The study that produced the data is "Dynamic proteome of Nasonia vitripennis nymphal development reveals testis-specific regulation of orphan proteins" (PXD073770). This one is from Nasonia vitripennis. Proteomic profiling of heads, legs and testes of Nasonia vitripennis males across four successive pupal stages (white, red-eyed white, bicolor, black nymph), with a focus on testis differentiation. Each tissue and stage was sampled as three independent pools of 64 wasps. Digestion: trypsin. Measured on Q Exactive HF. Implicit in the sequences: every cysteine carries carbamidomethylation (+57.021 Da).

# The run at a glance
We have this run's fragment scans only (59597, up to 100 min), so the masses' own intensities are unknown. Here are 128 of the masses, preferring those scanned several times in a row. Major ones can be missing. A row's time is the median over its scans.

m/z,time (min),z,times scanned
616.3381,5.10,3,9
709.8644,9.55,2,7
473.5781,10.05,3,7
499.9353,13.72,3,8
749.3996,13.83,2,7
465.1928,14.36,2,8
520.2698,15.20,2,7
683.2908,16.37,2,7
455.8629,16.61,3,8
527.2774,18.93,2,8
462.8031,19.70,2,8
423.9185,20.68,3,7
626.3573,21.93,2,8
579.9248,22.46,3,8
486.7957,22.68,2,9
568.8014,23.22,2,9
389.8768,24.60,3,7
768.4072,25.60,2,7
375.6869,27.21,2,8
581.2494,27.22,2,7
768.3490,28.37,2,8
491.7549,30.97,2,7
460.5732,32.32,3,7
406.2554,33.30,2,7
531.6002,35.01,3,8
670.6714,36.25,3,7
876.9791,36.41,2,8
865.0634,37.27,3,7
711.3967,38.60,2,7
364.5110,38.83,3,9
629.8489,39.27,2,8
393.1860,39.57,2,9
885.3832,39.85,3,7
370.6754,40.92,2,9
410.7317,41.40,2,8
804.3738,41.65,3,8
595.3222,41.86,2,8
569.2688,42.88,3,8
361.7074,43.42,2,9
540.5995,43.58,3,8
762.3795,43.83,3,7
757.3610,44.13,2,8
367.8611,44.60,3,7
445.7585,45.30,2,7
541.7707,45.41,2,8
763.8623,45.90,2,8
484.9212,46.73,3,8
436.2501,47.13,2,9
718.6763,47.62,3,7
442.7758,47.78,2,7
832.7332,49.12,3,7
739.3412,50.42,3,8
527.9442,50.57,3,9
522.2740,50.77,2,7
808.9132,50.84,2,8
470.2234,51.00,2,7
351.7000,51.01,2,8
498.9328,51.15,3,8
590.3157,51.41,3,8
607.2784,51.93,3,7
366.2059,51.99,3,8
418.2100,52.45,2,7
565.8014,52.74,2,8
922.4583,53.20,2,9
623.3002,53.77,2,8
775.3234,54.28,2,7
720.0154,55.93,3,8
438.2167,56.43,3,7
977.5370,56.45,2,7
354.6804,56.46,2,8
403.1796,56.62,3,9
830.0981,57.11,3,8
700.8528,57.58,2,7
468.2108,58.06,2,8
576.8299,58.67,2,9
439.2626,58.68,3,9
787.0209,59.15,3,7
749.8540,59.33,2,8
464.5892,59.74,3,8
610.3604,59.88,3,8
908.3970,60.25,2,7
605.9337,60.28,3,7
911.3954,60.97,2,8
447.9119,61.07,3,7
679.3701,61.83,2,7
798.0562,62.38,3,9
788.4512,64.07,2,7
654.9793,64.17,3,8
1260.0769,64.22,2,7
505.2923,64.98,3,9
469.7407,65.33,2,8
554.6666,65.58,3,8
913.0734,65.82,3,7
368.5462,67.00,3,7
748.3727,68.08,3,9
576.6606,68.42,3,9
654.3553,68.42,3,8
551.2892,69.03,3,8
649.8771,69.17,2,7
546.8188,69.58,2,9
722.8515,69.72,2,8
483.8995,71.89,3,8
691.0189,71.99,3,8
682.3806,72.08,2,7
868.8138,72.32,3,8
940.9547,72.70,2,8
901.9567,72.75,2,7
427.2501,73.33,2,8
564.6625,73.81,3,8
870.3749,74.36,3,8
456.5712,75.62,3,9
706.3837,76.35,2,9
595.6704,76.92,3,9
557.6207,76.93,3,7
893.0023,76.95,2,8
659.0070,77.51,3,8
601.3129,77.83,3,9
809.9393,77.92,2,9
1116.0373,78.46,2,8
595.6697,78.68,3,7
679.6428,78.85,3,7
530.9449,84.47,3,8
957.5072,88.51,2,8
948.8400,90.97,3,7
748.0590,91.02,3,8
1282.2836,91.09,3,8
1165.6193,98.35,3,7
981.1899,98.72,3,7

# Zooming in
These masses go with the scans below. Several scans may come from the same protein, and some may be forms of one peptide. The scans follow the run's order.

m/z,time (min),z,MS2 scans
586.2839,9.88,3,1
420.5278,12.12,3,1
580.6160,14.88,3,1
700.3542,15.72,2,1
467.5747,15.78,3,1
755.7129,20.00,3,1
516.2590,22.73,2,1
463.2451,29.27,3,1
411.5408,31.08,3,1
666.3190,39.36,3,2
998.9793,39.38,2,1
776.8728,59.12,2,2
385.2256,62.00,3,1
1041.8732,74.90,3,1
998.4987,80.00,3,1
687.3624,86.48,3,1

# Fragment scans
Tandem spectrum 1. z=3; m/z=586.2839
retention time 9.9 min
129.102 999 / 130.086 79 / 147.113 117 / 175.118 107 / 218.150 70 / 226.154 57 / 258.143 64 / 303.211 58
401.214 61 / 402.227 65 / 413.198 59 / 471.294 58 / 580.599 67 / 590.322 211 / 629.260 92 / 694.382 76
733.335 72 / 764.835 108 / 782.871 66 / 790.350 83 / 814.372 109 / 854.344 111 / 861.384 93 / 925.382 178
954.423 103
Proposed peptide: KVDTHIHAASCM(+15.99)NQK selected as M+1 (90%)
Source protein: AMP deaminase (A0A7M7QWM6)
Peak identities:
147.113 y1
854.344 y7
925.382 y8
764.835 y13^2+
814.372 y14^2+
694.382 b6
129.102 y1-H2O
130.086 y1-NH3
258.143 y2-NH3
790.350 y7-CH4SO
861.384 y8-CH4SO

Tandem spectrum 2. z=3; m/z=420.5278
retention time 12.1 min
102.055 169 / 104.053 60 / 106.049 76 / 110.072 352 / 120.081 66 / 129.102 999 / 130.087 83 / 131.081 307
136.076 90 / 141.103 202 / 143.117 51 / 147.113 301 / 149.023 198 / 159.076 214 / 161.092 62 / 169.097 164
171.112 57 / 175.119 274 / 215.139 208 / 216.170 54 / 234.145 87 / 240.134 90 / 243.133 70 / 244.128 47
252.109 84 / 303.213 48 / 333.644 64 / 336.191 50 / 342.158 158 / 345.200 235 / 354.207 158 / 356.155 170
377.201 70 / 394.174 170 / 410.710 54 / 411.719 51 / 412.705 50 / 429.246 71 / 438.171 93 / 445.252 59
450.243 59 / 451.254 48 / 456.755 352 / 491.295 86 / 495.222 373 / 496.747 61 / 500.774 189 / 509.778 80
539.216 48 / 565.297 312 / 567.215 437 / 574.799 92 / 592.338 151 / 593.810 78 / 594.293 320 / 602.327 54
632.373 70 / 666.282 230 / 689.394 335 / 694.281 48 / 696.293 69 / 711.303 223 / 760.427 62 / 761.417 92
Proposed peptide: NHADEVVTCSK (99%)
Source protein: AMP deaminase (A0A7M7QWM6)
Peak identities:
147.113 y1
234.145 y2
394.174 y3
495.222 y4
594.293 y5
252.109 b2
438.171 b4
567.215 b5
666.282 b6
333.644 b6^2+
129.102 y1-H2O
130.087 y1-NH3
539.216 a5
102.055 Imm-E
110.072 Imm-H

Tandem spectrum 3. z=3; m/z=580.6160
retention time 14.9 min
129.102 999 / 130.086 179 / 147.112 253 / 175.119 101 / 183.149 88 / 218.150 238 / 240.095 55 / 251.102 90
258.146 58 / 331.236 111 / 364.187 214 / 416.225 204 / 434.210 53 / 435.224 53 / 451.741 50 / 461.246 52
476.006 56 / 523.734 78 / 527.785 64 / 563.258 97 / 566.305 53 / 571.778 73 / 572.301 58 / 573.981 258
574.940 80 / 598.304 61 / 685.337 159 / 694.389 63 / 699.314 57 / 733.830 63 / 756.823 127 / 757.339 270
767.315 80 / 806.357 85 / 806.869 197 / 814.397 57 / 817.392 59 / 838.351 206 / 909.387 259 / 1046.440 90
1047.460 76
Proposed peptide: KVDTHIHAASCMNQK (99%)
Source protein: AMP deaminase (A0A7M7QWM6)
Peak identities:
147.112 y1
767.315 y6
838.351 y7
909.387 y8
1046.440 y9
523.734 y9^2+
699.314 y12^2+
756.823 y13^2+
806.357 y14^2+
694.389 b6
416.225 b7^2+
451.741 b8^2+
129.102 y1-H2O
130.086 y1-NH3
258.146 y2-NH3
574.940 p-NH3^3+

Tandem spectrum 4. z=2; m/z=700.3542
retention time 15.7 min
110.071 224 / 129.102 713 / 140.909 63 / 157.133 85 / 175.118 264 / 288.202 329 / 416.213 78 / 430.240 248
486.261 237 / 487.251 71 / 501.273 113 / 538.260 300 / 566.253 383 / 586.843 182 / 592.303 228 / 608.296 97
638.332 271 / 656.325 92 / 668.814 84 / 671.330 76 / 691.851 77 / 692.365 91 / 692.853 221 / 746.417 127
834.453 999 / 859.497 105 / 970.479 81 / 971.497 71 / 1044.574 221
Proposed peptide: AIEDHPVHAPASR (99%)
Source protein: AMP deaminase (A0A7M7QWM6)
Peak identities:
175.118 y1
430.240 y4
501.273 y5
638.332 y6
834.453 y8
486.261 y9^2+
608.296 y11^2+
566.253 b5
970.479 b9
656.325 y12-NH3^2+
157.133 a2
538.260 a5
110.071 Imm-H

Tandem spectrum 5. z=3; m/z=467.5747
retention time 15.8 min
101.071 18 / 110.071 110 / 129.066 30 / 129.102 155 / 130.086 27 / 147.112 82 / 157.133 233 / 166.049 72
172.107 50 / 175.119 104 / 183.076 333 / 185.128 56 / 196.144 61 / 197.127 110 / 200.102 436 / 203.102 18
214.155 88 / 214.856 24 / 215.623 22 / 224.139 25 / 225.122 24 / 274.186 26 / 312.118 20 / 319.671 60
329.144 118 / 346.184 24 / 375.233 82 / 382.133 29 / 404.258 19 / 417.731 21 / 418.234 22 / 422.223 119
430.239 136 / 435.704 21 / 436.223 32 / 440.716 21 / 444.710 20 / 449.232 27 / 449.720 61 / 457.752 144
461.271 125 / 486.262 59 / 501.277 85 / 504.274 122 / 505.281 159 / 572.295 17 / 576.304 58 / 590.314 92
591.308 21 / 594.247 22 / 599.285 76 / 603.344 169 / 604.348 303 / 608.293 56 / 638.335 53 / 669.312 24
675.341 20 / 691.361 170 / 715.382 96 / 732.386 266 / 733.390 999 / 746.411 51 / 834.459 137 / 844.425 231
Proposed peptide: AIEDHPVHAPASR selected as M+1 (99%)
Source protein: AMP deaminase (A0A7M7QWM6)
Peak identities:
175.119 y1
430.239 y4
215.623 y4^2+
501.277 y5
638.335 y6
319.671 y6^2+
834.459 y8
417.731 y8^2+
486.262 y9^2+
608.293 y11^2+
185.128 b2
599.285 y11-H2O^2+
157.133 a2
110.071 Imm-H
418.234 y8^2+ 13C

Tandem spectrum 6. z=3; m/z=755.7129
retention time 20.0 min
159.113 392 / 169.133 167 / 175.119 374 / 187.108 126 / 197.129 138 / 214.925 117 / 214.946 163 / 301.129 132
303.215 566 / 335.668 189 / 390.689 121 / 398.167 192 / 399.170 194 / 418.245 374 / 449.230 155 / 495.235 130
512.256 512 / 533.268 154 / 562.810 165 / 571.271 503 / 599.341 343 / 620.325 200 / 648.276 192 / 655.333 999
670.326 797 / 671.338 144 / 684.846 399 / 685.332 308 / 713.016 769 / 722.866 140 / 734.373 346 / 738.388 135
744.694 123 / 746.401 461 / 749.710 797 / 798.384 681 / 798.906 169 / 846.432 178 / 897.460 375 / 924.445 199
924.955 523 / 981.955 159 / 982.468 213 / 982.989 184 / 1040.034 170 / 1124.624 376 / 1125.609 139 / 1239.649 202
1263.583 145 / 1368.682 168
Proposed peptide: SVDKRPVNLDDEVQHDDRK (99%)
Source protein: AMP deaminase (A0A7M7QWM6)
Peak identities:
303.215 y2
418.245 y3
533.268 y4
670.326 y5
335.668 y5^2+
798.384 y6
897.460 y7
449.230 y7^2+
571.271 y9^2+
685.332 y11^2+
1040.034 y17^2+
187.108 b2
1124.624 b10
562.810 b10^2+
1239.649 b11
620.325 b11^2+
1368.682 b12
684.846 b12^2+
734.373 b13^2+
924.445 b16^2+
981.955 b17^2+
390.689 y6-H2O^2+
159.113 a2
749.710 p-H2O^3+
169.133 internal PV-CO
197.129 internal PV

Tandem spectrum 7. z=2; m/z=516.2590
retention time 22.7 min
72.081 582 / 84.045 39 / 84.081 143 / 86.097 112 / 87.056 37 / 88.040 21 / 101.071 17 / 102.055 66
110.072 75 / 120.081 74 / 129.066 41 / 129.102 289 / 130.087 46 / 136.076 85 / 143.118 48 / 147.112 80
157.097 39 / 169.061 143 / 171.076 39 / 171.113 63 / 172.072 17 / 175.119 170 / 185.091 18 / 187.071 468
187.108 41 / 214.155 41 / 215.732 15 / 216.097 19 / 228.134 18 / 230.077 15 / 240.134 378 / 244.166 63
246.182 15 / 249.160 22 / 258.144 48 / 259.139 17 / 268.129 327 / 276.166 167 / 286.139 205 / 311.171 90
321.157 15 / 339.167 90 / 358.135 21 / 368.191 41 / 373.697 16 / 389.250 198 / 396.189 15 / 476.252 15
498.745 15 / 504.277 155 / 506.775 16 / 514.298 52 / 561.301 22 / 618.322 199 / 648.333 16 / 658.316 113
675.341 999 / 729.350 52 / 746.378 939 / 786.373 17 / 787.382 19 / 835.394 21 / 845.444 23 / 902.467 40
Proposed peptide: EGVAGNDITR (99%)
Source protein: AMP deaminase (A0A7M7QWM6)
Peak identities:
175.119 y1
276.166 y2
389.250 y3
504.277 y4
618.322 y5
675.341 y6
746.378 y7
373.697 y7^2+
845.444 y8
902.467 y9
187.071 b2
286.139 b3
259.139 y2-NH3
658.316 y6-NH3
729.350 y7-NH3
169.061 b2-H2O
268.129 b3-H2O
339.167 b4-H2O
396.189 b5-H2O
102.055 a1
258.144 a3
101.071 internal AG-CO
129.066 internal AG
129.102 internal GV-CO
143.118 internal VA-CO
157.097 internal GV
171.113 internal VA
172.072 internal GN
228.134 internal GVA
230.077 internal ND
358.135 internal AGND
72.081 Imm-V
84.045 Imm-E-H2O
86.097 Imm-L/I
87.056 Imm-N
88.040 Imm-D

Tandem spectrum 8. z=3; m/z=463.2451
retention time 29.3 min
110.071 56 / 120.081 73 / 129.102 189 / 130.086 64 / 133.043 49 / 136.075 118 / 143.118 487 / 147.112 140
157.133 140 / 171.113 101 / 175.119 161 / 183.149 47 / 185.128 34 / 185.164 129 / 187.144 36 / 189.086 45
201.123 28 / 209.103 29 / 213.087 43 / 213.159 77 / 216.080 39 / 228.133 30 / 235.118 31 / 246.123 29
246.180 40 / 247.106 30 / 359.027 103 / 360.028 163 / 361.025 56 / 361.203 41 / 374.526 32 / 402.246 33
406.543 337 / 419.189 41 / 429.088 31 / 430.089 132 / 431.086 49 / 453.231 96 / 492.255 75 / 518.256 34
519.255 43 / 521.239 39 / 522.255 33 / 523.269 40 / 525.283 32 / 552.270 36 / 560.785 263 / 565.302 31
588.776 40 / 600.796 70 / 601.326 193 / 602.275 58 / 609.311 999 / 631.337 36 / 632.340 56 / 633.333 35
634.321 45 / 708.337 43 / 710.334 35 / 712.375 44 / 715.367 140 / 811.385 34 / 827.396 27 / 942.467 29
Proposed peptide: AVPHRDFYNIR (99%)
Source protein: AMP deaminase (A0A7M7QWM6)
Peak identities:
175.119 y1
402.246 y3
565.302 y4
712.375 y5
827.396 y6
492.255 y7^2+
560.785 y8^2+
609.311 y9^2+
406.543 y9^3+
171.113 b2
552.270 y8-NH3^2+
600.796 y9-NH3^2+
143.118 a2
228.133 internal NI
235.118 internal PH
110.071 Imm-H
120.081 Imm-F
136.075 Imm-Y

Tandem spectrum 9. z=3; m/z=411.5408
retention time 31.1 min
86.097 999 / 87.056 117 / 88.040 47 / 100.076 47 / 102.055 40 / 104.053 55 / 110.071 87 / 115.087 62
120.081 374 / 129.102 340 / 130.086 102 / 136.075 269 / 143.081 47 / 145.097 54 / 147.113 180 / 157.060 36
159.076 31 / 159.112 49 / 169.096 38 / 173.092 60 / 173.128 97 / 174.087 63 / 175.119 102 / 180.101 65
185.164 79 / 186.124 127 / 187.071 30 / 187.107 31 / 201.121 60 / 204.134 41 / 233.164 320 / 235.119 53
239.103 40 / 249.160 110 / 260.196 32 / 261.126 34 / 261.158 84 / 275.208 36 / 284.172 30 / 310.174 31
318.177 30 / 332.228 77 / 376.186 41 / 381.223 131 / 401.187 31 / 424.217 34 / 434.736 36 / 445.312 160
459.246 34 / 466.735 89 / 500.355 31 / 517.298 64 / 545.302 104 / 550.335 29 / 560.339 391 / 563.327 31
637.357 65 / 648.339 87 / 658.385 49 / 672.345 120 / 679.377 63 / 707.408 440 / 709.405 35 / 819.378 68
Proposed peptide: NSVIM(+15.99)SGFPHK (99%)
Source protein: AMP deaminase (A0A7M7QWM6)
Peak identities:
147.113 y1
284.172 y2
381.223 y3
672.345 y6
819.378 y7
466.735 y8^2+
129.102 y1-H2O
130.086 y1-NH3
401.187 y7-H2O^2+
434.736 y8-CH4SO^2+
87.056 a1
174.087 a2
86.097 Imm-L/I
104.053 Imm-M
110.071 Imm-H
120.081 Imm-F

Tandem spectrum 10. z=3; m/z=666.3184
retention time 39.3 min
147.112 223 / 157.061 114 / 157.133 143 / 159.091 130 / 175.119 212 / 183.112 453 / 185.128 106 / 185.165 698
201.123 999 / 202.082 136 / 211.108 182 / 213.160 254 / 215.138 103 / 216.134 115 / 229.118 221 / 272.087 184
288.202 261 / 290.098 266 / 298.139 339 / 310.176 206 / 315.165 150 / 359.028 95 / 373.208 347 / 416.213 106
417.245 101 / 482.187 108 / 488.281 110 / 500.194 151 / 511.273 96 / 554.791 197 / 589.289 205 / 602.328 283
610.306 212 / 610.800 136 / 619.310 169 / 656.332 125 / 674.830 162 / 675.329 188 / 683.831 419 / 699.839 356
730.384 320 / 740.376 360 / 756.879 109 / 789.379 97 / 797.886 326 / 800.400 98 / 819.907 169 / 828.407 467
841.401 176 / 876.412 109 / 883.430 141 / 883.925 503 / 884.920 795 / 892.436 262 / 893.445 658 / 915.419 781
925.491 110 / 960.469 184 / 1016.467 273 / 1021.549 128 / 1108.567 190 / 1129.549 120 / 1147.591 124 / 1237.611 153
Proposed peptide: EVSSDLEESKYQNAELR (99%)
Source protein: AMP deaminase (A0A7M7QWM6)
Peak identities:
175.119 y1
288.202 y2
417.245 y3
488.281 y4
602.328 y5
730.384 y6
893.445 y7
1021.549 y8
511.273 y8^2+
1108.567 y9
554.791 y9^2+
1237.611 y10
619.310 y10^2+
683.831 y11^2+
740.376 y12^2+
797.886 y13^2+
841.401 y14^2+
884.920 y15^2+
229.118 b2
876.412 y7-NH3
610.306 y10-H2O^2+
610.800 y10-NH3^2+
674.830 y11-H2O^2+
789.379 y13-NH3^2+
211.108 b2-H2O
298.139 b3-H2O
500.194 b5-H2O
201.123 a2
216.134 internal SK
272.087 internal SSD-H2O
290.098 internal SSD
675.329 y11-H2O^2+ 13C

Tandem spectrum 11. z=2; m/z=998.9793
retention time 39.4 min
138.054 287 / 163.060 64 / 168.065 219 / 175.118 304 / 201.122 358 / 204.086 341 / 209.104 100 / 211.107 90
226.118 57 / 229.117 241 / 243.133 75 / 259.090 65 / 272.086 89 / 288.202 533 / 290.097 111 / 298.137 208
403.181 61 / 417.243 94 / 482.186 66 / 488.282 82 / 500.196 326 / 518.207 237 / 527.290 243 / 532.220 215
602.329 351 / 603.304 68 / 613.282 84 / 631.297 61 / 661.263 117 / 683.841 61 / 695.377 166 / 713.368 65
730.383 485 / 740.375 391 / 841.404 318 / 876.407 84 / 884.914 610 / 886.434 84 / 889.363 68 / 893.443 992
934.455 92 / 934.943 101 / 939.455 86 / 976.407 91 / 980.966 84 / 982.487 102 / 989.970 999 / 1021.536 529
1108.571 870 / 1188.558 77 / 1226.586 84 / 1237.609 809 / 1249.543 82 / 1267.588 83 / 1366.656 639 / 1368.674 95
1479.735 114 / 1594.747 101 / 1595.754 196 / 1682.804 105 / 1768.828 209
Same neutral mass as scan 10, in a different charge state and at about the same time. Recurring here: that scan's y7, y8, y9, y10, y11^2+, y12^2+, y14^2+ and y15^2+.
Proposed peptide: EVSSDLEESKYQNAELR (99%)
Source protein: AMP deaminase (A0A7M7QWM6)
Peak identities:
175.118 y1
288.202 y2
417.243 y3
488.282 y4
602.329 y5
730.383 y6
893.443 y7
1021.536 y8
1108.571 y9
1237.609 y10
1366.656 y11
683.841 y11^2+
1479.735 y12
740.375 y12^2+
1594.747 y13
841.404 y14^2+
1768.828 y15
884.914 y15^2+
934.455 y16^2+
229.117 b2
403.181 b4
518.207 b5
631.297 b6
889.363 b8
976.407 b9
876.407 y7-NH3
211.107 b2-H2O
298.137 b3-H2O
500.196 b5-H2O
613.282 b6-H2O
1249.543 b11-H2O
201.122 a2
989.970 p-H2O^2+
243.133 internal LE
259.090 internal EE
272.086 internal SSD-H2O
290.097 internal SSD

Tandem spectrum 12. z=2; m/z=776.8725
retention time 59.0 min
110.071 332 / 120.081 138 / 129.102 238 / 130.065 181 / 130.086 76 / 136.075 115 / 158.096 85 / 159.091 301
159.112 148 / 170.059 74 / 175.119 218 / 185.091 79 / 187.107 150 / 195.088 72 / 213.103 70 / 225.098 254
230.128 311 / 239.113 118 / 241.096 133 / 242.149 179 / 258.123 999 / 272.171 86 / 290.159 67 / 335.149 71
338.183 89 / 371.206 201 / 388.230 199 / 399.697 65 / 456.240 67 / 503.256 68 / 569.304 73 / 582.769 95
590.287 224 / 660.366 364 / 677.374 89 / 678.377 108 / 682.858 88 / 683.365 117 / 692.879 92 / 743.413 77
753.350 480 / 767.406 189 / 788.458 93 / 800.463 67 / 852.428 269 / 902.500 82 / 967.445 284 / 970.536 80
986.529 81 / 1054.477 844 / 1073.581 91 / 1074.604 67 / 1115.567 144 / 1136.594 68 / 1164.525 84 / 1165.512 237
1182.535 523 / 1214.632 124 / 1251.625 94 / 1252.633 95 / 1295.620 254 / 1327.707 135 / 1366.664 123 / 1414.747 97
Proposed peptide: WAIQSDVYSDNVR (99%)
Source protein: AMP deaminase (A0A7M7QWM6)
Peak identities:
175.119 y1
388.230 y3
503.256 y4
590.287 y5
753.350 y6
967.445 y8
1054.477 y9
1182.535 y10
1295.620 y11
1366.664 y12
258.123 b2
371.206 b3
1165.512 b10
1164.525 y10-H2O
582.769 y10-H2O^2+
230.128 a2
242.149 internal IQ
136.075 Imm-Y
159.091 Imm-W

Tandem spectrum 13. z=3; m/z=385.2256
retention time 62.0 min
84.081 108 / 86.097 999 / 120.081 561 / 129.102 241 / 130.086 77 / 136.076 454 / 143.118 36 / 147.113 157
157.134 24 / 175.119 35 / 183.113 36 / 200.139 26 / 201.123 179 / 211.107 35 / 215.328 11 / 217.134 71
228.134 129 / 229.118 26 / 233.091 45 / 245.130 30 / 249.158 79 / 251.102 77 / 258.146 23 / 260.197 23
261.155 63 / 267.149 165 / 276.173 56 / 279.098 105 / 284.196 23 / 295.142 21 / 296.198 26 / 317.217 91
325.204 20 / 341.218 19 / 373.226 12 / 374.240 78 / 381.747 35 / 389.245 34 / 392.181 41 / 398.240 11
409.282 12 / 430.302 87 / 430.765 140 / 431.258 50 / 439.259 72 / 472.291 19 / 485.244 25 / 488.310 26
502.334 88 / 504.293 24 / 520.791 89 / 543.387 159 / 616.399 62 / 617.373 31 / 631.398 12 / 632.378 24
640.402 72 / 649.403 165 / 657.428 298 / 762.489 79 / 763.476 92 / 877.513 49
Proposed peptide: LYDIFKLNK (99%)
Source protein: AMP deaminase (A0A7M7QWM6)
Peak identities:
147.113 y1
261.155 y2
374.240 y3
502.334 y4
649.403 y5
325.204 y5^2+
762.489 y6
381.747 y6^2+
877.513 y7
439.259 y7^2+
520.791 y8^2+
392.181 b3
129.102 y1-H2O
130.086 y1-NH3
632.378 y5-NH3
249.158 a2
201.123 internal DI-CO
229.118 internal DI
251.102 internal YD-CO
279.098 internal YD
84.081 Imm-K-NH3
86.097 Imm-L/I
120.081 Imm-F
136.076 Imm-Y
Likely co-fragmented peptide: INILGLK [z=2] - b2 228.134, y2 260.197, y3 317.217, b3 341.218, y4 430.302, y5 543.387, y6 657.428

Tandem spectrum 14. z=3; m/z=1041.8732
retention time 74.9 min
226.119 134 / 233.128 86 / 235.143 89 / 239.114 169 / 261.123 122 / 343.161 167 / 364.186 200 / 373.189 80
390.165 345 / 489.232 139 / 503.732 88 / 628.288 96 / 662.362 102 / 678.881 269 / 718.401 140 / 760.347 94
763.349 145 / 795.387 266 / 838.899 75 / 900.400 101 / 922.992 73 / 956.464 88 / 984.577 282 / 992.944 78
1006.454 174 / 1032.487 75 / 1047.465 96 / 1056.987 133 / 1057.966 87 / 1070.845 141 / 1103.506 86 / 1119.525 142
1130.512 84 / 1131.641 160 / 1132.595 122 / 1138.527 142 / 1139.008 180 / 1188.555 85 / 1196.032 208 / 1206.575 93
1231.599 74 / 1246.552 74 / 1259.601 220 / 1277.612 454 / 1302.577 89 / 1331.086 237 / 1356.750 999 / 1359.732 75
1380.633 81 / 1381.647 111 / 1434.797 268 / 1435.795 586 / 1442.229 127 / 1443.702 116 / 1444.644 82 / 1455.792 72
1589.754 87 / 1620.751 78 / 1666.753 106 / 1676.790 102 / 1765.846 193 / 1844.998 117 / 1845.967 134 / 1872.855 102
Proposed peptide: HTPQELGNEISAPYEVPQFPIEQIEKK selected as M+2 (90%)
Source protein: AMP deaminase (A0A7M7QWM6)
Peak identities:
984.577 y8
1131.641 y9
1356.750 y11
678.881 y11^2+
1455.792 y12
1844.998 y15
922.992 y15^2+
1442.229 y25^2+
239.114 b2
1006.454 b9
503.732 b9^2+
1119.525 b10
1206.575 b11
1277.612 b12
1666.753 b15
1765.846 b16
373.189 b7-H2O^2+
1188.555 b11-H2O
1259.601 b12-H2O
390.165 internal PYE
489.232 internal PYEV

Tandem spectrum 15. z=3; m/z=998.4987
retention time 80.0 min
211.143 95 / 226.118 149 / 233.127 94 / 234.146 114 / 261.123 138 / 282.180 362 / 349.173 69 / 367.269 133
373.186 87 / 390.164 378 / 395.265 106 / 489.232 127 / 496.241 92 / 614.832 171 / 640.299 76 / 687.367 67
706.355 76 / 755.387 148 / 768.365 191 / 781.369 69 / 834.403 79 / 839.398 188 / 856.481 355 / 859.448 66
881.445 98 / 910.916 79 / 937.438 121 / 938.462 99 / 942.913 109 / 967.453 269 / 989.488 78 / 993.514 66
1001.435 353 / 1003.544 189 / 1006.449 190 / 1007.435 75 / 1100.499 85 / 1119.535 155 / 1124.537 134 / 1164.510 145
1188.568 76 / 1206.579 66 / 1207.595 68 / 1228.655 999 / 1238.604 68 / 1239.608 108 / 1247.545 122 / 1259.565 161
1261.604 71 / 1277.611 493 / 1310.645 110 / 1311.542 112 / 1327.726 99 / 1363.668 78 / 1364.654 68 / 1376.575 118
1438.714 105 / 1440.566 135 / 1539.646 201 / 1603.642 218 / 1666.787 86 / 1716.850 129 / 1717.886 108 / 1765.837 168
Proposed peptide: HTPQELGNEISAPYEVPQFPIEQIEK (90%)
Source protein: AMP deaminase (A0A7M7QWM6)
Peak identities:
856.481 y7
1003.544 y8
1228.655 y10
614.832 y10^2+
1327.726 y11
1716.850 y14
706.355 b6
1006.449 b9
1119.535 b10
1206.579 b11
1277.611 b12
1666.787 b15
1765.837 b16
373.186 b7-H2O^2+
1188.568 b11-H2O
390.164 internal PYE
489.232 internal PYEV
Likely co-fragmented peptide: LPAIYEM(+15.99)YPNM(+15.99)FFDSK [z=2] - b2 211.143, y2 234.146, b3 282.180, y3 349.173, b4 395.265, y4 496.241, b6 687.367, b7 834.403, y8 1001.435, y10 1311.542, y12 1603.642

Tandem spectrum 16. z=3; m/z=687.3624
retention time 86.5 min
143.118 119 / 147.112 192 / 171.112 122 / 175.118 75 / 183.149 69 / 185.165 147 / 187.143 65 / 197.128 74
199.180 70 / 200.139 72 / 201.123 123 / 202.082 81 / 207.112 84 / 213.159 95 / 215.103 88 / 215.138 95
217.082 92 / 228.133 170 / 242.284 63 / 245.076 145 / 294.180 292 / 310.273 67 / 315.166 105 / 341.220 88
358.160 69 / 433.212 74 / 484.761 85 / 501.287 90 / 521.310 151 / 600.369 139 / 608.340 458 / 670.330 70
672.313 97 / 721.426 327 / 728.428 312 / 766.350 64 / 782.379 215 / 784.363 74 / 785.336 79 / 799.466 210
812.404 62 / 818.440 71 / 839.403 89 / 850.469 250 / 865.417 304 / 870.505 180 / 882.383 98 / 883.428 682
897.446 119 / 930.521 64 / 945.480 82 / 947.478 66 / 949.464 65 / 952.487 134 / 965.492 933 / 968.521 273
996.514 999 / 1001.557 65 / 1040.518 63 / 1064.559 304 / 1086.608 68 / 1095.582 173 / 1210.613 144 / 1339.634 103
Proposed peptide: VAYRYETLVDELSNIFK (99%)
Source protein: AMP deaminase (A0A7M7QWM6)
Peak identities:
147.112 y1
294.180 y2
521.310 y4
608.340 y5
721.426 y6
850.469 y7
965.492 y8
1064.559 y9
945.480 y15^2+
171.112 b2
782.379 b6
883.428 b7
996.514 b8
1095.582 b9
1210.613 b10
670.330 b11^2+
947.478 y8-H2O
865.417 b7-H2O
433.212 b7-H2O^2+
143.118 a2
968.521 a8
185.165 internal LV-CO
187.143 internal TL-CO
197.128 internal TL-H2O
200.139 internal NI-CO
201.123 internal LS
202.082 internal SN
213.159 internal LV
215.103 internal VD
215.138 internal TL
217.082 internal DE-CO
228.133 internal NI
245.076 internal DE
315.166 internal LSN
358.160 internal DEL

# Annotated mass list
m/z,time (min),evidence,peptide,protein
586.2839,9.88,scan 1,KVDTHIHAASCM(+15.99)NQK selected as M+1,AMP deaminase (A0A7M7QWM6)
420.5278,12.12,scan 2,NHADEVVTCSK,AMP deaminase (A0A7M7QWM6)
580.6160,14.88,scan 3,KVDTHIHAASCMNQK,AMP deaminase (A0A7M7QWM6)
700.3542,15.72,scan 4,AIEDHPVHAPASR,AMP deaminase (A0A7M7QWM6)
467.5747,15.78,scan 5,AIEDHPVHAPASR selected as M+1,AMP deaminase (A0A7M7QWM6)
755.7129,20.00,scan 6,SVDKRPVNLDDEVQHDDRK,AMP deaminase (A0A7M7QWM6)
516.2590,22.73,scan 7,EGVAGNDITR,AMP deaminase (A0A7M7QWM6)
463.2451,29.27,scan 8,AVPHRDFYNIR,AMP deaminase (A0A7M7QWM6)
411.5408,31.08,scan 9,NSVIM(+15.99)SGFPHK,AMP deaminase (A0A7M7QWM6)
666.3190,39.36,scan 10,EVSSDLEESKYQNAELR,AMP deaminase (A0A7M7QWM6)
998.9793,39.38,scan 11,EVSSDLEESKYQNAELR,AMP deaminase (A0A7M7QWM6)
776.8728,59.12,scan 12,WAIQSDVYSDNVR,AMP deaminase (A0A7M7QWM6)
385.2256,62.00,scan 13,LYDIFKLNK,AMP deaminase (A0A7M7QWM6)
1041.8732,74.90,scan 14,HTPQELGNEISAPYEVPQFPIEQIEKK selected as M+2,AMP deaminase (A0A7M7QWM6)
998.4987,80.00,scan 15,HTPQELGNEISAPYEVPQFPIEQIEK,AMP deaminase (A0A7M7QWM6)
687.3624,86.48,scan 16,VAYRYETLVDELSNIFK,AMP deaminase (A0A7M7QWM6)

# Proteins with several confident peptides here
- Scans 1, 2, 3, 4, 5, 6, 7, 8, 9, 10, 11, 12, 13, 14, 15 and 16: 13 peptides of AMP deaminase (A0A7M7QWM6). These scans cover residues 64-90, 191-222, 318-343, 355-365, 440-456, 473-485, 493-501, 716-726, 739-748 and 756-772 of its 780 residues.